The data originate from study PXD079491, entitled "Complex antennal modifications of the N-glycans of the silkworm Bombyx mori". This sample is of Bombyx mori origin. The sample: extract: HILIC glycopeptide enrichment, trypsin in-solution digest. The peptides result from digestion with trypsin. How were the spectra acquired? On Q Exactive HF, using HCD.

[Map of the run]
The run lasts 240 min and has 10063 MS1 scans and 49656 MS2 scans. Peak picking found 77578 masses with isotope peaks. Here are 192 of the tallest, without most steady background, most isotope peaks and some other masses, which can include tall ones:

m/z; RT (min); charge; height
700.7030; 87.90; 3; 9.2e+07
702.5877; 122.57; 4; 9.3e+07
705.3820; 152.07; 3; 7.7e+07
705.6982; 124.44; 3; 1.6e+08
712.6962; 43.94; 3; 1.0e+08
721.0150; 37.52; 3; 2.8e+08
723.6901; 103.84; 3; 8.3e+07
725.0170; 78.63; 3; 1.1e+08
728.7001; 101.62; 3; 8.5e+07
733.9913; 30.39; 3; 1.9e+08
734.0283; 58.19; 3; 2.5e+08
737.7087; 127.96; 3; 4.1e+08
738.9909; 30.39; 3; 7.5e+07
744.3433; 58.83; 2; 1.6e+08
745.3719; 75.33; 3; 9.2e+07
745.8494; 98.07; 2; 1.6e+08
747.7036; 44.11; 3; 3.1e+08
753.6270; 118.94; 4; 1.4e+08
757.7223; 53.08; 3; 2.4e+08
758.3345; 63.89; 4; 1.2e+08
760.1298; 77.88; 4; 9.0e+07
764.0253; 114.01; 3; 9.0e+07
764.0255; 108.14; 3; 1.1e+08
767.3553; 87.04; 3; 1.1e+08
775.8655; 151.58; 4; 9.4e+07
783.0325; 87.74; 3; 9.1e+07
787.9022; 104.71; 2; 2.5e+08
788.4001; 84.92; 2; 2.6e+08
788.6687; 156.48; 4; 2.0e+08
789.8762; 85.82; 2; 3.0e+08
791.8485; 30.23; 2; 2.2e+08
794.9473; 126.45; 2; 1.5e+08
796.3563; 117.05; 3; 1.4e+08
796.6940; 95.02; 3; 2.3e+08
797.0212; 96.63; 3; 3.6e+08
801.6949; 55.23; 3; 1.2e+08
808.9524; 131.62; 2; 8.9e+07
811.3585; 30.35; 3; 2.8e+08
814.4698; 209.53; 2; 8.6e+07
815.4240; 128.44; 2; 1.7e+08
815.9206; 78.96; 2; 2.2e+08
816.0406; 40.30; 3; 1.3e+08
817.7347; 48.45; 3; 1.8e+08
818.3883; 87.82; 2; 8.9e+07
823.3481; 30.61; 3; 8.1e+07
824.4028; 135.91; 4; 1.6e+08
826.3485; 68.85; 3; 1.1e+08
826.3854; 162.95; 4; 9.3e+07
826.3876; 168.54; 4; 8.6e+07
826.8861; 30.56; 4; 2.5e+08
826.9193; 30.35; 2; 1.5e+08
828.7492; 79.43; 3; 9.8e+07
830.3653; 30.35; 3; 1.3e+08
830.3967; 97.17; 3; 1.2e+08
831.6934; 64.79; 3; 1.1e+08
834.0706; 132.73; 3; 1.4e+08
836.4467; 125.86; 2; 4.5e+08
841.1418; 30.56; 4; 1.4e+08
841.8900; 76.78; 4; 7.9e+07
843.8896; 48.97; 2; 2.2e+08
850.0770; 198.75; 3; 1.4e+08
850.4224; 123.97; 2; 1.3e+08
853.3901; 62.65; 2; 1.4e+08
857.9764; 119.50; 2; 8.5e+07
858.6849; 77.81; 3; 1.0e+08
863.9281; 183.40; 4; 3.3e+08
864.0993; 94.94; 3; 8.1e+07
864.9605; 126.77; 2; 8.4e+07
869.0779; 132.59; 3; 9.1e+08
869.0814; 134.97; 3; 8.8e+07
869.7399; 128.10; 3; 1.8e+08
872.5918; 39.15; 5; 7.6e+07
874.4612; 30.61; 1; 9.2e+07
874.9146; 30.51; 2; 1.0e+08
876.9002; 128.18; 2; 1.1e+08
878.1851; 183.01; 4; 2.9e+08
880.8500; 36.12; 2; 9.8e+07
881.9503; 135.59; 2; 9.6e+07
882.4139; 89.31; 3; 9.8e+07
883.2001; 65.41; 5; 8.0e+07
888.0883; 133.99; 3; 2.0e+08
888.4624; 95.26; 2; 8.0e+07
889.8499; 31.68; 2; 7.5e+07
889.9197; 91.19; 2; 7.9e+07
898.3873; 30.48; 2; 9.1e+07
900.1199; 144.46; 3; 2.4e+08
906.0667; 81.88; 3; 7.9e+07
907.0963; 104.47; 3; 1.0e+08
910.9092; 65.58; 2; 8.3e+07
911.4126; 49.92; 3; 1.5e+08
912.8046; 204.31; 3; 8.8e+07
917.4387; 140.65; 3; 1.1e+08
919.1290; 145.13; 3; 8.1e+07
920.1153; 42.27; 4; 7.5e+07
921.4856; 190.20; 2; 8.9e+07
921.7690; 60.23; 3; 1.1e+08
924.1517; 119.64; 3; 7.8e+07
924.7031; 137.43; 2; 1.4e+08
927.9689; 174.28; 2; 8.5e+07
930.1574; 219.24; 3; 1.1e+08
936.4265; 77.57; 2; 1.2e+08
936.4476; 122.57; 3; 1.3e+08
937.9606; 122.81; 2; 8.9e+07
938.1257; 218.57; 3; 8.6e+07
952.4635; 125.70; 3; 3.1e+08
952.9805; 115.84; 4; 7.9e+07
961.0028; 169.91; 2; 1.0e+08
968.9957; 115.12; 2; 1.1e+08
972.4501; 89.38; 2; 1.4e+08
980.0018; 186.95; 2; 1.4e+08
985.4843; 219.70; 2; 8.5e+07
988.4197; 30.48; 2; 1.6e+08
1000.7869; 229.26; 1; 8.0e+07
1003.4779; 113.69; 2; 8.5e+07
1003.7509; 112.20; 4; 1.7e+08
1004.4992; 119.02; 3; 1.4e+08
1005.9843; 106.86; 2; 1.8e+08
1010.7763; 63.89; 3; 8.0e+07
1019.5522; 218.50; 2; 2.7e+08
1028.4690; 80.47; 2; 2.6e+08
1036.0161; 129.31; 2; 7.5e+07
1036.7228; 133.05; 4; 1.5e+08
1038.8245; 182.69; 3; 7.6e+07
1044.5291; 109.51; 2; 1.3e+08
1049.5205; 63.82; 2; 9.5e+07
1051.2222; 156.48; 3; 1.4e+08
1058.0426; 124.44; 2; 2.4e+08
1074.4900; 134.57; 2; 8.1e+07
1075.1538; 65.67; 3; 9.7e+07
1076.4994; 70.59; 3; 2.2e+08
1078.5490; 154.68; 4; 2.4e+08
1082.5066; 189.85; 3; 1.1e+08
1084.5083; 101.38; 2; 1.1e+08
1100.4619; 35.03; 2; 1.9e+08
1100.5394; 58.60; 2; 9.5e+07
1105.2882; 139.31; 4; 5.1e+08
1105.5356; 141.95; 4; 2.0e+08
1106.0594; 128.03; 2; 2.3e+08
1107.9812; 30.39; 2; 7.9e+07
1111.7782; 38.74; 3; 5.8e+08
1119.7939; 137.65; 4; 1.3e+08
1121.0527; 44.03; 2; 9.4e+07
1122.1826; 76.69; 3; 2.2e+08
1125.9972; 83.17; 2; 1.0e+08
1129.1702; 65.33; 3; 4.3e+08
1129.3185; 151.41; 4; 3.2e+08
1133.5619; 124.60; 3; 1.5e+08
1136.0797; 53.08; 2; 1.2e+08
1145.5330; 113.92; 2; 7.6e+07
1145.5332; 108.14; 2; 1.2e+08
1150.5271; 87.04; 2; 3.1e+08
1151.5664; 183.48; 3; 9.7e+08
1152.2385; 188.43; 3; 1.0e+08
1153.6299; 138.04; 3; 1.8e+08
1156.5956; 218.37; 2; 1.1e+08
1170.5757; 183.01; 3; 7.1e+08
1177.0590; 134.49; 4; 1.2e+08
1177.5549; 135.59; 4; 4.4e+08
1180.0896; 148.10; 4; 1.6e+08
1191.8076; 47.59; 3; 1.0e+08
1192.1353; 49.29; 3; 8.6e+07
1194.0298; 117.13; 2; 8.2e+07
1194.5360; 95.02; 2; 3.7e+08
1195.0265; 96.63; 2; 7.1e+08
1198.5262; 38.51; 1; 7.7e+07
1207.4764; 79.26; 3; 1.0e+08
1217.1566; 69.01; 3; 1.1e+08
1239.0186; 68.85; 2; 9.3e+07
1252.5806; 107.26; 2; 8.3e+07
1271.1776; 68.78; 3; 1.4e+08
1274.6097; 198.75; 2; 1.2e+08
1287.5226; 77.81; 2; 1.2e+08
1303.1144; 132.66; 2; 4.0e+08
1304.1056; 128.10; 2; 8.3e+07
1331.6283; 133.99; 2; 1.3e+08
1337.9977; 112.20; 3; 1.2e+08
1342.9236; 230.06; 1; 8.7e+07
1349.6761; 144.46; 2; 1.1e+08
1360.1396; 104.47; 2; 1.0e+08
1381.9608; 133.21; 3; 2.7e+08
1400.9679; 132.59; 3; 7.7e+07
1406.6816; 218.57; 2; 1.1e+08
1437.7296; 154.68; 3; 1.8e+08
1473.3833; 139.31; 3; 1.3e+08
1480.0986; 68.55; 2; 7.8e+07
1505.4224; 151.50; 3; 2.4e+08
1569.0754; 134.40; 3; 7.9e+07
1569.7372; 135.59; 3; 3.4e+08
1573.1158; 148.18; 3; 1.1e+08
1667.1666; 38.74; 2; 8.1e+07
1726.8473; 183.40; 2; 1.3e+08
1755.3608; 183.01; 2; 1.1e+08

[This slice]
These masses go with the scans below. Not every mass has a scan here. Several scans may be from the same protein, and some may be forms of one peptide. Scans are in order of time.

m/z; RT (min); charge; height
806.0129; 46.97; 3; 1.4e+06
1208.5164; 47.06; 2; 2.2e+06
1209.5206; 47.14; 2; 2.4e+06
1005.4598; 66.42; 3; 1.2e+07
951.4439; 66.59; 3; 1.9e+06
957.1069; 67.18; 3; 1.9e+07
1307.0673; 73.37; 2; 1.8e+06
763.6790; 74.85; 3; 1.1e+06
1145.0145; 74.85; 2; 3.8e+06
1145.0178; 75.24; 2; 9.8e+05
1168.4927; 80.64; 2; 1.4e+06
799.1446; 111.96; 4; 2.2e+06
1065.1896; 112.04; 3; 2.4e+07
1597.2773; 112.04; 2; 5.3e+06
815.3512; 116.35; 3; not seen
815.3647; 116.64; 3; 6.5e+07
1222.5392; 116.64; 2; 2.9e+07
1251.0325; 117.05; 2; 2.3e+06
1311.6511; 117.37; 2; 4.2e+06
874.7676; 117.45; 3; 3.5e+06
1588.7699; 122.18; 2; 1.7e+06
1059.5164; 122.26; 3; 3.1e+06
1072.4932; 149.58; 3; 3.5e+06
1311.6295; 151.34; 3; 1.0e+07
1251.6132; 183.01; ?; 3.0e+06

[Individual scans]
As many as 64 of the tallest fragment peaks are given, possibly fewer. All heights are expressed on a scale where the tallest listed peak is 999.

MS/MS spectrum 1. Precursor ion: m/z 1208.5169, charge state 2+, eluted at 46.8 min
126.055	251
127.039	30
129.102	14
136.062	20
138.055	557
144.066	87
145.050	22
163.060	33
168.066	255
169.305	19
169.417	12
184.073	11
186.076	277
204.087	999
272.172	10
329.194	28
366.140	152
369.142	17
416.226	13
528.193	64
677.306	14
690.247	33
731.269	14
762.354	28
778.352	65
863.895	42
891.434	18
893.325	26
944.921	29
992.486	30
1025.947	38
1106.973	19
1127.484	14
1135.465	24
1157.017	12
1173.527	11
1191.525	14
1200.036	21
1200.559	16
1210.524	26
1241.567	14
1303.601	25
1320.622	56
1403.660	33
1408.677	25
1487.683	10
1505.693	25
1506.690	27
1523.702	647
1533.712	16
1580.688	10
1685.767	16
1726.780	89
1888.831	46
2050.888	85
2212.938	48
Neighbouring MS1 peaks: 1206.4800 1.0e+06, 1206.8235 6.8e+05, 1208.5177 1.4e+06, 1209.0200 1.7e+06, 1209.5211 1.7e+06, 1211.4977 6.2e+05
Ion assignments:
138.055	ox HexNAc fragment
144.066	ox HexNAc fragment
168.066	ox HexNAc-2H2O
186.076	ox HexNAc-H2O
204.087	ox HexNAc
329.194	y3
366.140	ox HexHexNAc
416.226	y4
528.193	ox Hex2HexNAc
677.306	y6
762.354	Y1++
778.352	y7
863.895	Y2++
891.434	y8
944.921	Y3++
992.486	y9
1025.947	Y4++
1106.973	Y5++
1320.622	Y0
1523.702	Y1
1726.780	Y2
1888.831	Y3
2050.888	Y4
2212.938	Y5
Assignment: DN(+1095.40)VTITC(+57.02)TSPGR 90%

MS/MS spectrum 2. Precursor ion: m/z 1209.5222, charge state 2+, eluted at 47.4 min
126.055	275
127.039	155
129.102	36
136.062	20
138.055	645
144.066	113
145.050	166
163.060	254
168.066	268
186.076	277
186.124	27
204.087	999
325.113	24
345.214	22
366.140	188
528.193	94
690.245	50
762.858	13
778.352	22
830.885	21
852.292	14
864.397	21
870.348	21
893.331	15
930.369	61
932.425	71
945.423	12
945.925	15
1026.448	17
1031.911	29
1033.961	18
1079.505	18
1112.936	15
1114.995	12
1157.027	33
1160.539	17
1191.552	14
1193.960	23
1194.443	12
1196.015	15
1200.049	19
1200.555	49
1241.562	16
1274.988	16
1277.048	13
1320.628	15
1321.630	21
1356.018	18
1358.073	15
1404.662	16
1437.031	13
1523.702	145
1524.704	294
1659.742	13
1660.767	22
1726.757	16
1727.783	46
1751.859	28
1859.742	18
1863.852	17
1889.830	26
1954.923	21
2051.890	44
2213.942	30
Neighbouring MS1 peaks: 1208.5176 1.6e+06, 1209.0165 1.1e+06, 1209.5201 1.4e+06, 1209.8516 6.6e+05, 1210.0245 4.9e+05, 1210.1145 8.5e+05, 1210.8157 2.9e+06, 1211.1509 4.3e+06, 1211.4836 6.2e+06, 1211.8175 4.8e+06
Ion assignments: nothing assigned
Assignment: no peptide assigned

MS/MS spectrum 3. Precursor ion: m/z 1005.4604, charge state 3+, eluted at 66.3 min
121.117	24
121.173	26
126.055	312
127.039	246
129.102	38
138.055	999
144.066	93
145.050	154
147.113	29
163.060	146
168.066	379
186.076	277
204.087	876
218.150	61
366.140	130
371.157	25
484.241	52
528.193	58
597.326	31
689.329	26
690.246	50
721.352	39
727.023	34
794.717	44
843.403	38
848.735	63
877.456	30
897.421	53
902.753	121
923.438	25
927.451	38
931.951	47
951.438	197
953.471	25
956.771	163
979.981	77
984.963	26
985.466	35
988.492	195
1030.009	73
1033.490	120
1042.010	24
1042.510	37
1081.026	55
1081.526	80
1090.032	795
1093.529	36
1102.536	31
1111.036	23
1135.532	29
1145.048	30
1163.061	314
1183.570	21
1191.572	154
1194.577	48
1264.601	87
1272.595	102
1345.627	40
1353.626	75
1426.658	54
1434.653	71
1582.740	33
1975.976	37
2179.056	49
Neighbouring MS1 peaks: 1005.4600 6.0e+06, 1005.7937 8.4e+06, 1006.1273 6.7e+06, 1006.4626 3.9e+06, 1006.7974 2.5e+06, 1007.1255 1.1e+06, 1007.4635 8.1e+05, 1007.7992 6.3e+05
Ion assignments:
129.102	y1-H2O
138.055	ox HexNAc fragment
144.066	ox HexNAc fragment
147.113	y1
168.066	ox HexNAc-2H2O
186.076	ox HexNAc-H2O
204.087	ox HexNAc
218.150	y2
366.140	ox HexHexNAc
371.157	int. PDSA
484.241	b5
528.193	ox Hex2HexNAc
597.326	b6
721.352	y6
727.023	Y1+++
794.717	Y2+++
843.403	Y2+Fuc+++
848.735	Y3+++
877.456	y7
902.753	Y4+++
923.438	y17-NH3++
931.951	y17++
956.771	Y5+++
988.492	y8-H2O
1081.526	b11-H2O
1090.032	Y1++
1093.529	y9
1163.061	Y1+Fuc++
1191.572	Y2++
1194.577	y10
1264.601	Y2+Fuc++
1272.595	Y3++
1353.626	Y4++
1434.653	Y5++
1975.976	Y0
2179.056	Y1
Assignment: IPDSAIN(+1038.38)ATSERPNYEAK 90%

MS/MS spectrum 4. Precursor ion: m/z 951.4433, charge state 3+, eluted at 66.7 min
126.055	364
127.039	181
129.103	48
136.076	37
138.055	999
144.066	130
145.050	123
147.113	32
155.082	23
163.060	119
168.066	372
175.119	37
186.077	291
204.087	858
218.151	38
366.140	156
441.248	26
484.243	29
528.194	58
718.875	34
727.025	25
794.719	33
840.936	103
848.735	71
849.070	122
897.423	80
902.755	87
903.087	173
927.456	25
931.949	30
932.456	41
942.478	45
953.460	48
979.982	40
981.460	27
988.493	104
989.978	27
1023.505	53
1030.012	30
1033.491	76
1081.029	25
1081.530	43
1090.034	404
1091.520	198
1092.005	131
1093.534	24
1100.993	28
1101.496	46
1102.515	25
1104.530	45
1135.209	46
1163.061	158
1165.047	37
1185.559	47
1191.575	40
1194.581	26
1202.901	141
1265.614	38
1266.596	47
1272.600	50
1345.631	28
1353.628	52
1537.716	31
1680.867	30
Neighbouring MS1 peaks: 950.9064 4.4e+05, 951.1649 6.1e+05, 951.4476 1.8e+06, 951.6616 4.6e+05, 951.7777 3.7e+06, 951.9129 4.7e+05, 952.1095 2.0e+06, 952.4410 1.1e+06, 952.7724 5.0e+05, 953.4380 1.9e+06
Ion assignments:
129.103	y1-H2O
136.076	immonium Y
138.055	ox HexNAc fragment
144.066	ox HexNAc fragment
147.113	y1
168.066	ox HexNAc-2H2O
186.077	ox HexNAc-H2O
204.087	ox HexNAc
218.151	y2
366.140	ox HexHexNAc
484.243	b5
528.194	ox Hex2HexNAc
727.025	Y1+++
794.719	Y2+++
848.735	Y3+++
849.070	Y3+++ iso1
902.755	Y4+++
903.087	Y4+++ iso1
931.949	y17++
932.456	y17++ iso1
953.460	b10-NH3
988.493	y8-H2O
1081.530	b11-H2O
1090.034	Y1++
1093.534	y9
1163.061	Y1+Fuc++
1191.575	Y2++
1194.581	y10
1265.614	y11
1272.600	Y3++
1353.628	Y4++
Assignment: IPDSAINATSERPNYEAK plus an N-glycan near 876 Da; its composition is open 90%

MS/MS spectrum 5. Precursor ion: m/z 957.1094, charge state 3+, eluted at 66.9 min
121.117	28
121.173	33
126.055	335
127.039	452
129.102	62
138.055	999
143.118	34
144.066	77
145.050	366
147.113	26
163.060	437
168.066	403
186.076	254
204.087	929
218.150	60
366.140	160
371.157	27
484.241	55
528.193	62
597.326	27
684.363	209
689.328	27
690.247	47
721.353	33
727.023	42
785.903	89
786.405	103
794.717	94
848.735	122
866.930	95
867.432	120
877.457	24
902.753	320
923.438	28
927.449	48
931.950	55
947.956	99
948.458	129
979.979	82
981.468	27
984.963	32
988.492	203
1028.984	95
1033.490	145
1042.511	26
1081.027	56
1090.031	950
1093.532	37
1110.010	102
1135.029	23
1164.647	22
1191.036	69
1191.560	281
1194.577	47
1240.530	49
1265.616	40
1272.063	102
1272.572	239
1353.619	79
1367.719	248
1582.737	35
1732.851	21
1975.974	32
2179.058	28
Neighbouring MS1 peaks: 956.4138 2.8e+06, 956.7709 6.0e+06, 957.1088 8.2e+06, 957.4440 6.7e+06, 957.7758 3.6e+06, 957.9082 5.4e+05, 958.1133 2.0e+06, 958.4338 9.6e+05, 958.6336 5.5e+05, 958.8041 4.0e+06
Ion assignments:
129.102	y1-H2O
138.055	ox HexNAc fragment
144.066	ox HexNAc fragment
147.113	y1
168.066	ox HexNAc-2H2O
186.076	ox HexNAc-H2O
204.087	ox HexNAc
218.150	y2
366.140	ox HexHexNAc
371.157	int. PDSA
484.241	b5
528.193	ox Hex2HexNAc
597.326	b6
721.353	y6
727.023	Y1+++
794.717	Y2+++
848.735	Y3+++
877.457	y7
902.753	Y4+++
923.438	y17-NH3++
931.950	y17++
988.492	y8-H2O
1090.031	Y1++
1093.532	y9
1194.577	y10
1265.616	y11
1353.619	Y4++
1975.974	Y0
2179.058	Y1
Assignment: IPDSAINATSERPNYEAK with an N-glycan of about 892 Da, composition not settled, taking the precursor as the M+1 isotope peak 90%

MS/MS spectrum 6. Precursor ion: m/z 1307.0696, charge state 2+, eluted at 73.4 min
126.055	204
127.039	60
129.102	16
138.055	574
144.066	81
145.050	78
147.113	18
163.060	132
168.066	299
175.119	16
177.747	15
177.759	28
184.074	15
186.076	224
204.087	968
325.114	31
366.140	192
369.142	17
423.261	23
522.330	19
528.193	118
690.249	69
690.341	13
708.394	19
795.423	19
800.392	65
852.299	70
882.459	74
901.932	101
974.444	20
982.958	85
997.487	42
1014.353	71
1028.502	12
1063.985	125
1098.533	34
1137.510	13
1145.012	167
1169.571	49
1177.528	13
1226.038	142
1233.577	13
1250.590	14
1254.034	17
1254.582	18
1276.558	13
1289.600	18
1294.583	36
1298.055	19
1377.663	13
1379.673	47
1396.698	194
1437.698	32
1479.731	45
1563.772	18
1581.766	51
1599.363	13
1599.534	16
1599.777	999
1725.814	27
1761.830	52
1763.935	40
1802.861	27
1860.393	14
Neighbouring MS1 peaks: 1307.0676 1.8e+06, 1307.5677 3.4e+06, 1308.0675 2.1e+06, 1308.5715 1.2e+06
Ion assignments:
129.102	y1-H2O
138.055	ox HexNAc fragment
144.066	ox HexNAc fragment
147.113	y1
168.066	ox HexNAc-2H2O
186.076	ox HexNAc-H2O
204.087	ox HexNAc
366.140	ox HexHexNAc
423.261	y3
522.330	y4
528.193	ox Hex2HexNAc
708.394	y6
795.423	y7
800.392	Y1++
882.459	y8
901.932	Y2++
974.444	b10
982.958	Y3++
997.487	y9
1063.985	Y4++
1098.533	y10
1137.510	b11
1145.012	Y5++
1169.571	y11
1250.590	b12
1396.698	Y0
1599.777	Y1
1802.861	Y2
Assignment: IN(+1216.42)ATDSSGEVYLK 90%

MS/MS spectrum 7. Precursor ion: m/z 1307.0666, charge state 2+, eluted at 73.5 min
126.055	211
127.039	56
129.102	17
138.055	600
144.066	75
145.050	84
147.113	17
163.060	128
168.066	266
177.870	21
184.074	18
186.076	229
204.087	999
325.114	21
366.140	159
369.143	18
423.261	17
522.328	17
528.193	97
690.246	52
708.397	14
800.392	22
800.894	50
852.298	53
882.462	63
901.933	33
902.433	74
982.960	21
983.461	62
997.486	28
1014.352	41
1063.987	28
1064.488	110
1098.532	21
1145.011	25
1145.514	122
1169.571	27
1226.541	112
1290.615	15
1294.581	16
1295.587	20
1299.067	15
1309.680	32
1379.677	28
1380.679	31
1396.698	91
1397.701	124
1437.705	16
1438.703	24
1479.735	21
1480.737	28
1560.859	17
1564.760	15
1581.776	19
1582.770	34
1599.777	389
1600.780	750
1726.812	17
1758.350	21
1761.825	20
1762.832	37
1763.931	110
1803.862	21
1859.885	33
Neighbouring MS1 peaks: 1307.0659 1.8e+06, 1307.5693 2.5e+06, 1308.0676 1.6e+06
Ion assignments:
129.102	y1-H2O
138.055	ox HexNAc fragment
144.066	ox HexNAc fragment
147.113	y1
168.066	ox HexNAc-2H2O
186.076	ox HexNAc-H2O
204.087	ox HexNAc
366.140	ox HexHexNAc
423.261	y3
522.328	y4
528.193	ox Hex2HexNAc
708.397	y6
800.392	Y1++
882.462	y8
901.933	Y2++
982.960	Y3++
997.486	y9
1063.987	Y4++
1098.532	y10
1145.011	Y5++
1169.571	y11
1396.698	Y0
1397.701	Y0 iso1
1599.777	Y1
1600.780	Y1 iso1
Assignment: IN(+1216.42)ATDSSGEVYLK 90%

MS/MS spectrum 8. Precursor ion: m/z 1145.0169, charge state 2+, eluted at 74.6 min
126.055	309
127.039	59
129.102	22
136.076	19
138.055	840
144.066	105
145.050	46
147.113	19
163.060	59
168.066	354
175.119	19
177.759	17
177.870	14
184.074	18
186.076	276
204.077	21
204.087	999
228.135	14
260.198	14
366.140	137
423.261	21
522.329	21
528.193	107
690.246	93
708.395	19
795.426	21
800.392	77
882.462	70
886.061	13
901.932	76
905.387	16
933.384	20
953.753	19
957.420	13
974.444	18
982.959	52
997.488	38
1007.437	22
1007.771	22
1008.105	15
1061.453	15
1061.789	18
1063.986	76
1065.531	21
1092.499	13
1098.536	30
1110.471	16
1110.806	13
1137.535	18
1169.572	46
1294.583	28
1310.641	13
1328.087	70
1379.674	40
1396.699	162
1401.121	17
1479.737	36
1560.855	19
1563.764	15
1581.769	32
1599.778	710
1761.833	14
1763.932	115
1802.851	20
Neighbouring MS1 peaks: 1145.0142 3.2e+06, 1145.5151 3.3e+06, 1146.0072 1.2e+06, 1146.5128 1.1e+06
Ion assignments:
129.102	y1-H2O
136.076	immonium Y
138.055	ox HexNAc fragment
144.066	ox HexNAc fragment
147.113	y1
168.066	ox HexNAc-2H2O
186.076	ox HexNAc-H2O
204.087	ox HexNAc
228.135	b2
260.198	y2
366.140	ox HexHexNAc
423.261	y3
522.329	y4
528.193	ox Hex2HexNAc
708.395	y6
795.426	y7
800.392	Y1++
882.462	y8
901.932	Y2++
957.420	b10-NH3
974.444	b10
982.959	Y3++
997.488	y9
1063.986	Y4++
1098.536	y10
1169.572	y11
1396.699	Y0
1599.778	Y1
1802.851	Y2
Assignment: IN(+892.32)ATDSSGEVYLK 90%

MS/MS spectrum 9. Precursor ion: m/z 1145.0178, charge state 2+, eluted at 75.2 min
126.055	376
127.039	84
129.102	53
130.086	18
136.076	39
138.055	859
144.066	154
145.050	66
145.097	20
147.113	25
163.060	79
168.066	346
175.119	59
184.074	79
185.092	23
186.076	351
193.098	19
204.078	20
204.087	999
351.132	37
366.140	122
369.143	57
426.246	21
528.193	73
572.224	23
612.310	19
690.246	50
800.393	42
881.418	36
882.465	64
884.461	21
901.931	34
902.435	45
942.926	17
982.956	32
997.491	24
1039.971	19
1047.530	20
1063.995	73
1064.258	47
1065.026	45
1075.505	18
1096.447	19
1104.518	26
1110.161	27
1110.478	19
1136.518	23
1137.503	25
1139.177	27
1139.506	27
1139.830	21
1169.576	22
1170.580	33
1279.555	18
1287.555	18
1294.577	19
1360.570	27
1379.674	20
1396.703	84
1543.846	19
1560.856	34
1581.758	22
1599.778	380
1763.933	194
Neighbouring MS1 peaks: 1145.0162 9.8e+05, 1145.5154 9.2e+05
Ion assignments:
129.102	y1-H2O
130.086	y1-NH3
136.076	immonium Y
138.055	ox HexNAc fragment
144.066	ox HexNAc fragment
147.113	y1
168.066	ox HexNAc-2H2O
186.076	ox HexNAc-H2O
204.087	ox HexNAc
366.140	ox HexHexNAc
528.193	ox Hex2HexNAc
800.393	Y1++
882.465	y8
901.931	Y2++
902.435	Y2++ iso1
982.956	Y3++
997.491	y9
1063.995	Y4++
1137.503	b11
1169.576	y11
1396.703	Y0
1599.778	Y1
Assignment: IN(+892.32)ATDSSGEVYLK 90%

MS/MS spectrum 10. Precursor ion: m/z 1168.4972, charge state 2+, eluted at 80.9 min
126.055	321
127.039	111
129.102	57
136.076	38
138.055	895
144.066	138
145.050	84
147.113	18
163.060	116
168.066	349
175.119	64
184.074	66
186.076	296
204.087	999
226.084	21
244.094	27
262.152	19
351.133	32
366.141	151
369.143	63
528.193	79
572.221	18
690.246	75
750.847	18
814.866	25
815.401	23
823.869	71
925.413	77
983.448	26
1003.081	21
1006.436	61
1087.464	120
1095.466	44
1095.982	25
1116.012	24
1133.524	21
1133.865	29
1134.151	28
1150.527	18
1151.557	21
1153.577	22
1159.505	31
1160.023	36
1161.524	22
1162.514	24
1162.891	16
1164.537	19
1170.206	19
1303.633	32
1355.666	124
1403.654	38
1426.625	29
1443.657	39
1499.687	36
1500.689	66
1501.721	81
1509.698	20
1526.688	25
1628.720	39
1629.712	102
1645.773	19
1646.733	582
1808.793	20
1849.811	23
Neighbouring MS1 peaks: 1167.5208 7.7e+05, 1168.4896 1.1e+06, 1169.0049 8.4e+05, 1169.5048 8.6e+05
Ion assignments:
136.076	immonium Y
138.055	ox HexNAc fragment
144.066	ox HexNAc fragment
168.066	ox HexNAc-2H2O
175.119	y1
186.076	ox HexNAc-H2O
204.087	ox HexNAc
226.084	b2-H2O
244.094	b2
366.141	ox HexHexNAc
528.193	ox Hex2HexNAc
823.869	Y1++
925.413	b8
1006.436	Y3++
1087.464	Y4++
1443.657	Y0
1646.733	Y1
1849.811	Y2
Assignment: QDSYAVNFNETR carrying about 892 Da of N-glycan of unsettled composition 90%

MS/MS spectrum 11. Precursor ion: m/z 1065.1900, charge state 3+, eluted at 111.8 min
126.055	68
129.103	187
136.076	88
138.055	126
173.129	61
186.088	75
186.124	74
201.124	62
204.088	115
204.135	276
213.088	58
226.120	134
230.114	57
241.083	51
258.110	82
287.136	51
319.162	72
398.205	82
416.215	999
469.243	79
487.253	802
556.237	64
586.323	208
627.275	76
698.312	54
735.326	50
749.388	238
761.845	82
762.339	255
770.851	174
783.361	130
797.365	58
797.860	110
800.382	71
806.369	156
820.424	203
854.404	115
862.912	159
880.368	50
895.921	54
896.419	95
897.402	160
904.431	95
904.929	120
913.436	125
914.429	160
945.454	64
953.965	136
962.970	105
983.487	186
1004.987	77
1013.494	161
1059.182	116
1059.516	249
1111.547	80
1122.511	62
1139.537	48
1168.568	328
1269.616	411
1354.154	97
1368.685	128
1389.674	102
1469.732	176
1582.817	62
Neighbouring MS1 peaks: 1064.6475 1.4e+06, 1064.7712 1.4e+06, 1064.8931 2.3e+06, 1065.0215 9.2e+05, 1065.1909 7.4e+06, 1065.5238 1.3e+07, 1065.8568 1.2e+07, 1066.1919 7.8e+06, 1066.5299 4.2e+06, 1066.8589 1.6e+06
Ion assignments:
129.103	y1-H2O
136.076	immonium Y
173.129	int. TV-CO
186.088	int. NA
186.124	y2-H2O
201.124	int. TV
204.135	y2
213.088	int. PD
226.120	int. PQ
230.114	a2
241.083	b2-NH3
258.110	b2
287.136	int. TGQ
319.162	y3
398.205	y4-H2O
416.215	y4
469.243	y5-H2O
487.253	y5
556.237	int. PQSEN
586.323	y6
627.275	int. PQSENA
735.326	b13++
749.388	y7
761.845	b14-H2O++
762.339	b14-NH3++
770.851	b14++
783.361	b7-NH3
797.365	b15-H2O++
797.860	b15-NH3++
800.382	b7
806.369	b15++
820.424	y8
854.404	b16-NH3++
862.912	b16++
896.419	b8-H2O
897.402	b8-NH3
904.431	b17-H2O++
904.929	b17-NH3++
913.436	b17++
914.429	b8
953.965	b18-H2O++
962.970	b18++
983.487	y9
1004.987	b19-NH3++
1013.494	b19++
1059.182	prec-H2O+++
1059.516	prec-NH3+++
1111.547	y10
1122.511	b10-NH3
1139.537	b10
1168.568	y11
1269.616	y12
1354.154	b25++
1368.685	y13
1389.674	b26++
1469.732	y14
1582.817	y15
Assignment: QEEGKLDNPQSENAALTVTGQYAYVAPDGK 99%

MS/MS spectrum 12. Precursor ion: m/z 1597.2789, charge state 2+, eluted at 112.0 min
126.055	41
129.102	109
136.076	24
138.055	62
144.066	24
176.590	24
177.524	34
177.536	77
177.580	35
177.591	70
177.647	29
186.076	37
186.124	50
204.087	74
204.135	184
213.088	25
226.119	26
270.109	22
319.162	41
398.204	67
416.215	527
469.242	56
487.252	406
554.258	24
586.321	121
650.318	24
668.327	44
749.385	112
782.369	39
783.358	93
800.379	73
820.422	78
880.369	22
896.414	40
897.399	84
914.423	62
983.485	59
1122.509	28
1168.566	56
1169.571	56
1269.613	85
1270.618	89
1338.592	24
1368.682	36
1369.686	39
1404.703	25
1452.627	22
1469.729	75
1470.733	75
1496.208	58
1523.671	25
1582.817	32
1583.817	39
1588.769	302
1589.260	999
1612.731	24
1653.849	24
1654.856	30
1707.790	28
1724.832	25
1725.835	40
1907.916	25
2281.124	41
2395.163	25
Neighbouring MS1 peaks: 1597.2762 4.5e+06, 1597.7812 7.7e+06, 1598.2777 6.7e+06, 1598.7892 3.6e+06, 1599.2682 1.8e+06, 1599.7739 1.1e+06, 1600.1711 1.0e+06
The same neutral mass as scan 11, in a different charge state and at about the same time. The peaks in common include that scan's y7, y8, y9, y11, y12, y13, y14 and y15.
Ion assignments:
129.102	y1-H2O
136.076	immonium Y
186.124	y2-H2O
204.135	y2
213.088	int. PD
226.119	int. PQ
270.109	int. PDG
319.162	y3
398.204	y4-H2O
416.215	y4
469.242	y5-H2O
487.252	y5
554.258	b5-H2O
586.321	y6
668.327	b6-NH3
749.385	y7
782.369	b7-H2O
783.358	b7-NH3
800.379	b7
820.422	y8
896.414	b8-H2O
897.399	b8-NH3
914.423	b8
983.485	y9
1122.509	b10-NH3
1168.566	y11
1169.571	y11 iso1
1269.613	y12
1270.618	y12 iso1
1338.592	b12-NH3
1368.682	y13
1369.686	y13 iso1
1452.627	b13-NH3
1469.729	y14
1470.733	y14 iso1
1523.671	b14-NH3
1582.817	y15
1583.817	y15 iso1
1588.769	prec-NH3++
1589.260	prec-NH3++ iso1
1653.849	y16
1654.856	y16 iso1
1707.790	b16-NH3
1907.916	b18-NH3
Assignment: QEEGKLDNPQSENAALTVTGQYAYVAPDGK 99%

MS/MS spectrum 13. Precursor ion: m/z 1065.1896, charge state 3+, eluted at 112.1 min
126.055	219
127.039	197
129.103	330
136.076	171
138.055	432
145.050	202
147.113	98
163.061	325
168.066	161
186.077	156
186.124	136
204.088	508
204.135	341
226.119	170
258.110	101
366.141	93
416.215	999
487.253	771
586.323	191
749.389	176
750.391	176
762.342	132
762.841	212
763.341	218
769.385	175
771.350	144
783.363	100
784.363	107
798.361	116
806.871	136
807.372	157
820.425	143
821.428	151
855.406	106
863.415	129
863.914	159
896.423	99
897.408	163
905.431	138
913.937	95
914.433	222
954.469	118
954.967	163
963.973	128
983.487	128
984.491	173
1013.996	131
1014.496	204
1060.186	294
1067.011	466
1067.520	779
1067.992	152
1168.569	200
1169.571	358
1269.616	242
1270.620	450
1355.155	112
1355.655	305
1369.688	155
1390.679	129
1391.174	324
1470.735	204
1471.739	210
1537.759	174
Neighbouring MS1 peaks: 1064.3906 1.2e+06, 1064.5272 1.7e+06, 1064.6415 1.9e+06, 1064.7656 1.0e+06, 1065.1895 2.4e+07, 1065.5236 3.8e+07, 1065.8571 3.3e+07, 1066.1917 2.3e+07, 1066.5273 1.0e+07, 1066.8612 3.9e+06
The same precursor as scan 11 and at about the same time. Shared peaks include scan 11's y4, y5, y6, y7, y8, y9, y11 and y12.
Ion assignments:
129.103	y1-H2O
136.076	immonium Y
147.113	y1
186.124	y2-H2O
204.135	y2
258.110	b2
416.215	y4
487.253	y5
586.323	y6
749.389	y7
762.342	b14-NH3++
762.841	b14-NH3++ iso1
763.341	b14-NH3++ iso2
783.363	b7-NH3
820.425	y8
821.428	y8 iso1
896.423	b8-H2O
914.433	b8
983.487	y9
984.491	y19++
1168.569	y11
1269.616	y12
Assignment: QEEGKLDNPQSENAALTVTGQYAYVAPDGK 90%

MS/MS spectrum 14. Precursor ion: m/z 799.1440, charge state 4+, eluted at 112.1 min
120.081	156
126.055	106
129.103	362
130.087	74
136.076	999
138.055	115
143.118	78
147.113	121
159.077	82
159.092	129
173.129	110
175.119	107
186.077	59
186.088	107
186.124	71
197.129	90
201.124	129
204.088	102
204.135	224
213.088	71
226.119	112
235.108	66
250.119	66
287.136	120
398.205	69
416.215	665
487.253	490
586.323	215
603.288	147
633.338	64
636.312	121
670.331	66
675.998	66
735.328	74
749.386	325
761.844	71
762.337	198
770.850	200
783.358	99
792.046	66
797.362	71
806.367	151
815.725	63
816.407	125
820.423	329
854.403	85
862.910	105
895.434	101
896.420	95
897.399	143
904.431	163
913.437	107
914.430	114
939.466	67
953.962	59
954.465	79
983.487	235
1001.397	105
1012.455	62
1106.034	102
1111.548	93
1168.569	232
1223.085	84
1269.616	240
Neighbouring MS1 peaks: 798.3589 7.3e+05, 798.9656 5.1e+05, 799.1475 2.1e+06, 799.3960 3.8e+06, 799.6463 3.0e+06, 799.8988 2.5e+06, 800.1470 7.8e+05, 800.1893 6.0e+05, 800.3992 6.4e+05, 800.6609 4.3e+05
Same neutral mass as scan 13, in a different charge state and at about the same time. Shared peaks include scan 13's y4, y5, y6, y7, y8, y9, y11 and y12.
Ion assignments:
129.103	y1-H2O
130.087	y1-NH3
136.076	immonium Y
147.113	y1
159.077	int. TG
173.129	int. TV-CO
186.088	int. NA
186.124	y2-H2O
201.124	int. TV
204.135	y2
213.088	int. PD
226.119	int. PQ
235.108	int. YA
287.136	int. TGQ
398.205	y4-H2O
416.215	y4
487.253	y5
586.323	y6
735.328	b13++
749.386	y7
761.844	b14-H2O++
762.337	b14-NH3++
770.850	b14++
783.358	b7-NH3
797.362	b15-H2O++
806.367	b15++
820.423	y8
854.403	b16-NH3++
862.910	b16++
896.420	b8-H2O
897.399	b8-NH3
904.431	b17-H2O++
913.437	b17++
914.430	b8
953.962	b18-H2O++
954.465	b18-NH3++
983.487	y9
1106.034	b21++
1111.548	y10
1168.569	y11
1223.085	b23++
1269.616	y12
Assignment: QEEGKLDNPQSENAALTVTGQYAYVAPDGK 99%

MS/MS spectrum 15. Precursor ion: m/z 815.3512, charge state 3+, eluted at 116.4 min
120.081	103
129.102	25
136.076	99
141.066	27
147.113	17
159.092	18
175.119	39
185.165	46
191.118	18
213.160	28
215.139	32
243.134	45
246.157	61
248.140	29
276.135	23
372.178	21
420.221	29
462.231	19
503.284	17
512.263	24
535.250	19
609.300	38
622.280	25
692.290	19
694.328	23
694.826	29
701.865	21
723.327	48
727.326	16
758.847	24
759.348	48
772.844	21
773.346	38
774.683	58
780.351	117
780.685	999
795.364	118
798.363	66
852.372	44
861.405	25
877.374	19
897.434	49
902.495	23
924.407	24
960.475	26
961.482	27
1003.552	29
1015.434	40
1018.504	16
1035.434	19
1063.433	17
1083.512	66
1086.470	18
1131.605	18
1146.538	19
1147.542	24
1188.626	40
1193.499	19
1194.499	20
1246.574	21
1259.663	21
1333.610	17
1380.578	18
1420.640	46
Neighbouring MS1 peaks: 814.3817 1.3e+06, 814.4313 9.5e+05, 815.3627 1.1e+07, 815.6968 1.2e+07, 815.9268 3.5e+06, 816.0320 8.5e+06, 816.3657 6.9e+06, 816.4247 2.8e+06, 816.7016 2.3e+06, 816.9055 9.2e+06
Ion assignments:
120.081	immonium F
136.076	immonium Y
175.119	y1
420.221	y4
535.250	y5
622.280	y6
692.290	b6
723.327	y7
852.372	y8
1015.434	y9
1086.470	y10
Assignment: FDSNVEPDGYSFAYETSDGTSR 90%
Another precursor seems to contribute: LEEAGGATSAQIELNK, 2+, precursor 815.93. Ions: y1 147.113, b2 243.134, b3 372.178, y4 503.284, y8 902.495, y11 1131.605, y12 1188.626, y13 1259.663

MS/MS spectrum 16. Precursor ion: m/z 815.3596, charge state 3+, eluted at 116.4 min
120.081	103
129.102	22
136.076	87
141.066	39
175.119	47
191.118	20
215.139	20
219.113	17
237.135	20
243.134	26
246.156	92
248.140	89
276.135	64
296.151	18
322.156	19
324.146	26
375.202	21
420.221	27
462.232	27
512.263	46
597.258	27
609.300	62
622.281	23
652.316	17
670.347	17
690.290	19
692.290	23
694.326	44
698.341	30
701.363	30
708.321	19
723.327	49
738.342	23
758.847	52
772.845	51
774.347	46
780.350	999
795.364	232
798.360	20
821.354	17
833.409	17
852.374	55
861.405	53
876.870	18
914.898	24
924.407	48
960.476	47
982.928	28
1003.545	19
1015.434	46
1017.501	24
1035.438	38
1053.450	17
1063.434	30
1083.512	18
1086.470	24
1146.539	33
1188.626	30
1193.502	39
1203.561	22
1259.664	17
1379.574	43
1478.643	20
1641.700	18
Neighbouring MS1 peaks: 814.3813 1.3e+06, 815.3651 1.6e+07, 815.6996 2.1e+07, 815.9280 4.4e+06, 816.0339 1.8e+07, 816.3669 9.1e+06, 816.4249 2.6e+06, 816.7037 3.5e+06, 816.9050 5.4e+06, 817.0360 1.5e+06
Same precursor as scan 15 and at about the same time. Recurring here: scan 15's b6, y1, y4, y6, y7, y8, y9 and y10.
Ion assignments:
120.081	immonium F
136.076	immonium Y
175.119	y1
420.221	y4
622.281	y6
692.290	b6
723.327	y7
852.374	y8
876.870	y16++
1015.434	y9
1086.470	y10
Assignment: FDSNVEPDGYSFAYETSDGTSR 90%

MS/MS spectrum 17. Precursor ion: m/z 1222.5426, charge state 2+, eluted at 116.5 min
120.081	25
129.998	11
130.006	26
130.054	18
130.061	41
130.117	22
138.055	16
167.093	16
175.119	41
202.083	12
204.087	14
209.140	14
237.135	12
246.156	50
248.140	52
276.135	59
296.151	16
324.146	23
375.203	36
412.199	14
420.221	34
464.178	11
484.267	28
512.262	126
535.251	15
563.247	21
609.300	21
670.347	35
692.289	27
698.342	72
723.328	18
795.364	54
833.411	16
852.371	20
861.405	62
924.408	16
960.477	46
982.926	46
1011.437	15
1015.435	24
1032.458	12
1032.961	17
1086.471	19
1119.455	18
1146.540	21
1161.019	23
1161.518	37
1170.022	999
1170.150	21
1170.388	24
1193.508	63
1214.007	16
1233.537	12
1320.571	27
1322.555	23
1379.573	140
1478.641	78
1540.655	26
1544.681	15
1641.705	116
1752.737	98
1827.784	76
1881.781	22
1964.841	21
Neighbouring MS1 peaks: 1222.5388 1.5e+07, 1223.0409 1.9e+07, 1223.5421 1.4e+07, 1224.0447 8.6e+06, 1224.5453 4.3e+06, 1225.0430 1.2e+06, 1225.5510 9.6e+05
The same neutral mass as scan 16, at another charge and at about the same time. Recurring here: that scan's b6, y1, y4, y7, y8, y9 and y10.
Ion assignments:
120.081	immonium F
175.119	y1
420.221	y4
464.178	b4
535.251	y5
563.247	b5
692.289	b6
723.328	y7
852.371	y8
1015.435	y9
1086.471	y10
1214.007	prec-NH3++
1233.537	y11
1320.571	y12
1540.655	y14
1752.737	y16
1881.781	y17
Assignment: FDSNVEPDGYSFAYETSDGTSR 90%

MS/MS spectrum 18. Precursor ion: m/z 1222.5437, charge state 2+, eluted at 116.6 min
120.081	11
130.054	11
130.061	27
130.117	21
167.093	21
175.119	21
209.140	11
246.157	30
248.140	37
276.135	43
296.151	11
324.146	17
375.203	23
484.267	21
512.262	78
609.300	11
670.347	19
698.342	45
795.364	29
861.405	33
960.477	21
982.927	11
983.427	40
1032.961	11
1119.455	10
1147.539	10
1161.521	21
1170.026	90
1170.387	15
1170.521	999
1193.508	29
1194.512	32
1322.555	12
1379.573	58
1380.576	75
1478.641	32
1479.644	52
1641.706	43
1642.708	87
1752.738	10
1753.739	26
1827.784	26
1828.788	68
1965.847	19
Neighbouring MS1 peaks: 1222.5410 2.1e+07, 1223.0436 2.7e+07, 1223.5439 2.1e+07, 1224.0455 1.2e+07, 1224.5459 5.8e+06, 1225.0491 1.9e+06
Ion assignments:
120.081	immonium F
175.119	y1
1752.738	y16
Assignment: FDSNVEPDGYSFAYETSDGTSR 60%

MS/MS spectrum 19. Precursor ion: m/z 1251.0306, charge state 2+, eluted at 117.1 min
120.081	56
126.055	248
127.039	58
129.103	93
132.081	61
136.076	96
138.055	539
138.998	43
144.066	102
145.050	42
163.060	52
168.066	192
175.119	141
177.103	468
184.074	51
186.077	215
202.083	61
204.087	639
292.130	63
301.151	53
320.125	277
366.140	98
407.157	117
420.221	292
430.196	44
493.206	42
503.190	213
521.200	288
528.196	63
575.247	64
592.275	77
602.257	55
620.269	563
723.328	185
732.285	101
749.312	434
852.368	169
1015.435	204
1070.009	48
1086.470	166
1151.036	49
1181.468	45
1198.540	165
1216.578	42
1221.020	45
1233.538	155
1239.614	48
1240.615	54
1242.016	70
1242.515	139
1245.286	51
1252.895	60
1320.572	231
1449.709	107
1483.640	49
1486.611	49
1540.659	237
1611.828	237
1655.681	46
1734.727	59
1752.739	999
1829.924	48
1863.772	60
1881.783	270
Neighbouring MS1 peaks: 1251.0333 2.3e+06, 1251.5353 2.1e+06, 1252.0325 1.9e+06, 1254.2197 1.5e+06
Compared with scan 17, this peptide measures about 56.98 Da heavier. The peaks in common include scan 17's y8, y9, y10, y11, y12, y14, y16 and y17.
Ion assignments:
120.081	immonium F
136.076	immonium Y
175.119	y1
177.103	a1
184.074	int. SN-H2O
202.083	int. SN
292.130	a2
301.151	int. SNV
320.125	b2
407.157	b3
420.221	y4
430.196	int. SNVE
493.206	a4
503.190	b4-H2O
521.200	b4
592.275	a5
602.257	b5-H2O
620.269	b5
723.328	y7
732.285	b6-NH3
749.312	b6
852.368	y8
1015.435	y9
1086.470	y10
1181.468	b10
1233.538	y11
1242.016	prec-H2O++
1242.515	prec-NH3++
1320.572	y12
1483.640	y13
1486.611	b13
1540.659	y14
1655.681	y15
1734.727	y16-H2O
1752.739	y16
1863.772	y17-H2O
1881.783	y17
Assignment: (+57.02)-FDSNVEPDGYSFAYETSDGTSR 75%

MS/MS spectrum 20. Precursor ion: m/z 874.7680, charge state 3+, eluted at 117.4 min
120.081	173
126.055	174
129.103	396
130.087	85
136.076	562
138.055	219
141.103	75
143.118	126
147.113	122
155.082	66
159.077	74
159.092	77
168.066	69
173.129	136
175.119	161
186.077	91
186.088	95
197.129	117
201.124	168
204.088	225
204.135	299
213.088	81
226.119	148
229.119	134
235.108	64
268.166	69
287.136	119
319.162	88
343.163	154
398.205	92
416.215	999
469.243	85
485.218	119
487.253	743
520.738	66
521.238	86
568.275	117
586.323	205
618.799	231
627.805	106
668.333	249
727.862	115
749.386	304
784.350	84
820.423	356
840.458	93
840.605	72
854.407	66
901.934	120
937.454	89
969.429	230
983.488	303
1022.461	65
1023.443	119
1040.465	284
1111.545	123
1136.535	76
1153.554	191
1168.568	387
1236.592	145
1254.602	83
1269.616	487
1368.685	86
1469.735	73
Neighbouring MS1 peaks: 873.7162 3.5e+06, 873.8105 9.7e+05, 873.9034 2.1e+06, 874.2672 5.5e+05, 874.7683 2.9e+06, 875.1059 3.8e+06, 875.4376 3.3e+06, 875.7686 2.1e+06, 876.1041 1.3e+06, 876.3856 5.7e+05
Relative to scan 12, this peptide measures about 571.26 Da lighter. Shared peaks include scan 12's y6, y7, y8, y9, y11, y12, y13 and y14. Shifted by that mass: scan 12's b7 to 229.119 (b2 here), b8 to 343.163 (b3 here).
Ion assignments:
129.103	y1-H2O
130.087	y1-NH3
136.076	immonium Y
147.113	y1
159.077	int. TG
186.088	int. NA
201.124	a2
204.135	y2
213.088	int. PD
226.119	int. PQ
229.119	b2
235.108	int. YA
268.166	int. VAP
287.136	int. TGQ
319.162	y3
343.163	b3
398.205	y4-H2O
416.215	y4
469.243	y5-H2O
487.253	y5
568.275	b5
586.323	y6
749.386	y7
784.350	b7
820.423	y8
969.429	b9
983.488	y9
1022.461	b10-H2O
1023.443	b10-NH3
1040.465	b10
1111.545	y10
1136.535	b11-NH3
1153.554	b11
1168.568	y11
1236.592	b12-H2O
1254.602	b12
1269.616	y12
1368.685	y13
1469.735	y14
Assignment: LDNPQSENAALTVTGQYAYVAPDGK 99%

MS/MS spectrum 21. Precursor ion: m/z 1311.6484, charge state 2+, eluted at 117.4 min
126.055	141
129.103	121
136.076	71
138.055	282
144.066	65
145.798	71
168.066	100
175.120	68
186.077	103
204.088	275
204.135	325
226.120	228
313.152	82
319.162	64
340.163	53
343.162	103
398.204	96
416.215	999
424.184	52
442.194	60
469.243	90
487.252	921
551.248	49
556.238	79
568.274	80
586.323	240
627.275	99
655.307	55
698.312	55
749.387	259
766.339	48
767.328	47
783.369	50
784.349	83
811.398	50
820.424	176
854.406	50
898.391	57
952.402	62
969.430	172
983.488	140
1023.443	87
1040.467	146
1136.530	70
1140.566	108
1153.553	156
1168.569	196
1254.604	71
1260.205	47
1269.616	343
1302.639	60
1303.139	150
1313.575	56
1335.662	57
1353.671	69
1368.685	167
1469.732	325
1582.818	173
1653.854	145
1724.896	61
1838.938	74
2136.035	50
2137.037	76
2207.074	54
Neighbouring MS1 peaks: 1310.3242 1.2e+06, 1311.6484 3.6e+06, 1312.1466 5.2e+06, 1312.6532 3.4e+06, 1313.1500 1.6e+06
The same neutral mass as scan 20, in a different charge state and at about the same time. The peaks in common include that scan's y6, y7, y8, y9, y11, y12, y13 and y14.
Ion assignments:
129.103	y1-H2O
136.076	immonium Y
204.135	y2
226.120	int. PQ
313.152	int. PQS
319.162	y3
340.163	int. NPQ
343.162	b3
398.204	y4-H2O
416.215	y4
442.194	int. PQSE
469.243	y5-H2O
487.252	y5
551.248	b5-NH3
556.238	int. PQSEN
568.274	b5
586.323	y6
627.275	int. PQSENA
655.307	b6
749.387	y7
766.339	b7-H2O
767.328	b7-NH3
784.349	b7
820.424	y8
898.391	b8
952.402	b9-NH3
969.430	b9
983.488	y9
1023.443	b10-NH3
1040.467	b10
1136.530	b11-NH3
1140.566	y22++
1153.553	b11
1168.569	y11
1254.604	b12
1269.616	y12
1302.639	prec-H2O++
1303.139	prec-NH3++
1335.662	b13-H2O
1353.671	b13
1368.685	y13
1469.732	y14
1582.818	y15
1653.854	y16
1724.896	y17
1838.938	y18
2136.035	b20
2137.037	b20 iso1
2207.074	b21
Assignment: LDNPQSENAALTVTGQYAYVAPDGK 99%

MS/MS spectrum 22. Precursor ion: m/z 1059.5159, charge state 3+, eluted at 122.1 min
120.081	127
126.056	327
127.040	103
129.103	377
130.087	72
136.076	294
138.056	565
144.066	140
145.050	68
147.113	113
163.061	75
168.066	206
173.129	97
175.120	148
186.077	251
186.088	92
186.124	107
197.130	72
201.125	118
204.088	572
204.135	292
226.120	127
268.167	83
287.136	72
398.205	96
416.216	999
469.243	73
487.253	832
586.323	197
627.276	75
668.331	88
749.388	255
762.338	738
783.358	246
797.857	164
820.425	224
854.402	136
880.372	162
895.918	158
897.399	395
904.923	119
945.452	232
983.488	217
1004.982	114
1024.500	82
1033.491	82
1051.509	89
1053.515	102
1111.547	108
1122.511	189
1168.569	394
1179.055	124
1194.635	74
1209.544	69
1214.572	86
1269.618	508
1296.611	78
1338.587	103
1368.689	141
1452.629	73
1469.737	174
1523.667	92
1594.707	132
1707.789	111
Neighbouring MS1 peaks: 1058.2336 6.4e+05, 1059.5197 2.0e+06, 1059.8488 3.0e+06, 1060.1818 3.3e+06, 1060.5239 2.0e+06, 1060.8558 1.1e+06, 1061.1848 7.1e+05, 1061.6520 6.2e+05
Against scan 12, the neutral mass is about 17.02 Da lighter. The peaks in common include scan 12's y6, y7, y8, y9, y11, y12, y13 and y14. Moved by the same mass: scan 12's b7 to 783.358, b8 to 897.399.
Ion assignments:
129.103	y1-H2O
130.087	y1-NH3
136.076	immonium Y
147.113	y1
173.129	int. TV-CO
186.088	int. NA
186.124	y2-H2O
201.125	int. TV
204.135	y2
226.120	int. PQ
268.167	int. VAP
287.136	int. TGQ
398.205	y4-H2O
416.216	y4
469.243	y5-H2O
487.253	y5
586.323	y6
627.276	int. PQSENA
668.331	b6
749.388	y7
762.338	b14++
783.358	b7
797.857	b15++
820.425	y8
854.402	b16++
880.372	b8-NH3
895.918	b17-H2O++
897.399	b8
904.923	b17++
945.452	b18-H2O++
983.488	y9
1004.982	b19++
1033.491	b20++
1053.515	prec-H2O+++
1111.547	y10
1122.511	b10
1168.569	y11
1179.055	b22++
1209.544	b11
1214.572	b23++
1269.618	y12
1338.587	b12
1368.689	y13
1452.629	b13
1469.737	y14
1523.667	b14
1594.707	b15
1707.789	b16
Assignment: (-17.03)-QEEGKLDNPQSENAALTVTGQYAYVAPDGK 99%

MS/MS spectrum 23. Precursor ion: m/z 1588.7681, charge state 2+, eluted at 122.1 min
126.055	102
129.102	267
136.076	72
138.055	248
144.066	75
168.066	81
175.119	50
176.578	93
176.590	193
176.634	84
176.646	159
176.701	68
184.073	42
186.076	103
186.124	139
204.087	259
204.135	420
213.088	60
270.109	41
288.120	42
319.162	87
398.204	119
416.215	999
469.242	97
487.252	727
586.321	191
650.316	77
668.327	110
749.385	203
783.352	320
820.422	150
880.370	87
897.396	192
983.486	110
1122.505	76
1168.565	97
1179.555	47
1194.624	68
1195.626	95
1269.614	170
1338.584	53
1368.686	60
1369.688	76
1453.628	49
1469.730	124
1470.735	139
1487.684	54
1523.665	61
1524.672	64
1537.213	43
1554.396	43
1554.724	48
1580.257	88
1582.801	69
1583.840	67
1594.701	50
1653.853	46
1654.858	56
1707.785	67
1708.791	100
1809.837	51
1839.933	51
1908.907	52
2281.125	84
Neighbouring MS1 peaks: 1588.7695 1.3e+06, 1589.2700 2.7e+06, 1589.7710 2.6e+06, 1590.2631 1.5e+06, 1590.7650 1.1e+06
The same neutral mass as scan 22, in a different charge state and at about the same time. Recurring here: scan 22's y6, y7, y8, y9, y11, y12, y13 and y14.
Ion assignments:
129.102	y1-H2O
136.076	immonium Y
186.124	y2-H2O
204.135	y2
213.088	a2
270.109	int. PDG
319.162	y3
398.204	y4-H2O
416.215	y4
469.242	y5-H2O
487.252	y5
586.321	y6
650.316	b6-H2O
668.327	b6
749.385	y7
783.352	b7
820.422	y8
880.370	b8-NH3
897.396	b8
983.486	y9
1122.505	b10
1168.565	y11
1269.614	y12
1338.584	b12
1368.686	y13
1369.688	y13 iso1
1469.730	y14
1470.735	y14 iso1
1523.665	b14
1524.672	b14 iso1
1580.257	prec-NH3++
1582.801	y15
1594.701	b15
1653.853	y16
1654.858	y16 iso1
1707.785	b16
1708.791	b16 iso1
Assignment: (-17.03)-QEEGKLDNPQSENAALTVTGQYAYVAPDGK 99%

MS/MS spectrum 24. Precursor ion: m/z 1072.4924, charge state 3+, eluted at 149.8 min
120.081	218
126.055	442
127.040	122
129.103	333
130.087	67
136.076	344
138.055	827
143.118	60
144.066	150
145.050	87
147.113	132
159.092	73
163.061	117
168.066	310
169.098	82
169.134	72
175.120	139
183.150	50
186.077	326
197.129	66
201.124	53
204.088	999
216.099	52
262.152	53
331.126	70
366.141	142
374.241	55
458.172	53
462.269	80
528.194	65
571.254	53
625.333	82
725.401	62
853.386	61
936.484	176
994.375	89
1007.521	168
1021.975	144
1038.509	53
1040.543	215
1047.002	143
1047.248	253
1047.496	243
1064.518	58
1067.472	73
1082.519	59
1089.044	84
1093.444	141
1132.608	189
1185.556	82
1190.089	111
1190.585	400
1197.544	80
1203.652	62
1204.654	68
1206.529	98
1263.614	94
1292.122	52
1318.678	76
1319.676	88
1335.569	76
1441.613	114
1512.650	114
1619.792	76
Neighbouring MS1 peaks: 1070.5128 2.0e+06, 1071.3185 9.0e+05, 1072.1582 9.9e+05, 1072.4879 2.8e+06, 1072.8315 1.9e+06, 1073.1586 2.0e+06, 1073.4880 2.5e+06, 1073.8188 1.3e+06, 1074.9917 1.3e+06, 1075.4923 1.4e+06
Ion assignments: nothing assigned
Assignment: no confident match

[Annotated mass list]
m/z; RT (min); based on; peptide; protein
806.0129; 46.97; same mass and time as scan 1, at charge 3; DN(+1095.40)VTITC(+57.02)TSPGR; Sushi, von Willebrand factor type A, EGF and pentraxin domain-containing protein 1 (A0A8R2G890)
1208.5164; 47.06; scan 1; DN(+1095.40)VTITC(+57.02)TSPGR; Sushi, von Willebrand factor type A, EGF and pentraxin domain-containing protein 1 (A0A8R2G890)
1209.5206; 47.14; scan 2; unknown; -
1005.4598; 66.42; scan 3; IPDSAIN(+1038.38)ATSERPNYEAK; Sushi, von Willebrand factor type A, EGF and pentraxin domain-containing protein 1 (A0A8R2G890)
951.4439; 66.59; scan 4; IPDSAINATSERPNYEAK, glycosylated (about 876 Da of glycan, composition uncertain); Sushi, von Willebrand factor type A, EGF and pentraxin domain-containing protein 1 (A0A8R2G890)
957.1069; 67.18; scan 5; IPDSAINATSERPNYEAK plus an N-glycan near 892 Da; its composition is open, taking the precursor as the M+1 isotope peak; Sushi, von Willebrand factor type A, EGF and pentraxin domain-containing protein 1 (A0A8R2G890)
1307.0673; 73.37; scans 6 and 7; IN(+1216.42)ATDSSGEVYLK; Sushi, von Willebrand factor type A, EGF and pentraxin domain-containing protein 1 (A0A8R2G890)
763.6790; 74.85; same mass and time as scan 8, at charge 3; IN(+892.32)ATDSSGEVYLK; Sushi, von Willebrand factor type A, EGF and pentraxin domain-containing protein 1 (A0A8R2G890)
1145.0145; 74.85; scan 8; IN(+892.32)ATDSSGEVYLK; Sushi, von Willebrand factor type A, EGF and pentraxin domain-containing protein 1 (A0A8R2G890)
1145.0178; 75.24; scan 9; IN(+892.32)ATDSSGEVYLK; Sushi, von Willebrand factor type A, EGF and pentraxin domain-containing protein 1 (A0A8R2G890)
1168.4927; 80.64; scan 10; QDSYAVNFNETR with an N-glycan of about 892 Da, composition not settled; Sushi, von Willebrand factor type A, EGF and pentraxin domain-containing protein 1 (A0A8R2G890)
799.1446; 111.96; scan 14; QEEGKLDNPQSENAALTVTGQYAYVAPDGK; BmorCPR23
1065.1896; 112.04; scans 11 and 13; QEEGKLDNPQSENAALTVTGQYAYVAPDGK; BmorCPR23
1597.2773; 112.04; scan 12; QEEGKLDNPQSENAALTVTGQYAYVAPDGK; BmorCPR23
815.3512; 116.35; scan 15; FDSNVEPDGYSFAYETSDGTSR; BmorCPR23
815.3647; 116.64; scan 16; FDSNVEPDGYSFAYETSDGTSR; BmorCPR23
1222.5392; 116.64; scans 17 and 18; FDSNVEPDGYSFAYETSDGTSR; BmorCPR23
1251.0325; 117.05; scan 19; (+57.02)-FDSNVEPDGYSFAYETSDGTSR (uncertain); BmorCPR23, if the peptide is right
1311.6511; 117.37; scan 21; LDNPQSENAALTVTGQYAYVAPDGK; BmorCPR23
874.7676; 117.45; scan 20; LDNPQSENAALTVTGQYAYVAPDGK; BmorCPR23
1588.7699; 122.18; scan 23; (-17.03)-QEEGKLDNPQSENAALTVTGQYAYVAPDGK; BmorCPR23
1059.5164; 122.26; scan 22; (-17.03)-QEEGKLDNPQSENAALTVTGQYAYVAPDGK; BmorCPR23
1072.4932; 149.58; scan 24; unknown; -
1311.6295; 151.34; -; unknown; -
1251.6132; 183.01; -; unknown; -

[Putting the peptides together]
- Scans 1, 3, 4, 5, 6, 7, 8, 9 and 10: 4 peptides of Sushi, von Willebrand factor type A, EGF and pentraxin domain-containing protein 1 (A0A8R2G890). These scans cover residues 1127-1138, 1300-1317, 1558-1569 and 1572-1584 of its 3572 residues.
- Scans 11, 12, 13, 14, 15, 16, 17, 20, 21, 22 and 23: 3 peptides of Putative cuticle protein (BmorCPR23, C0H6L4). These scans cover residues 31-82 of its 104 residues. Scans 18 and 19 may belong here too.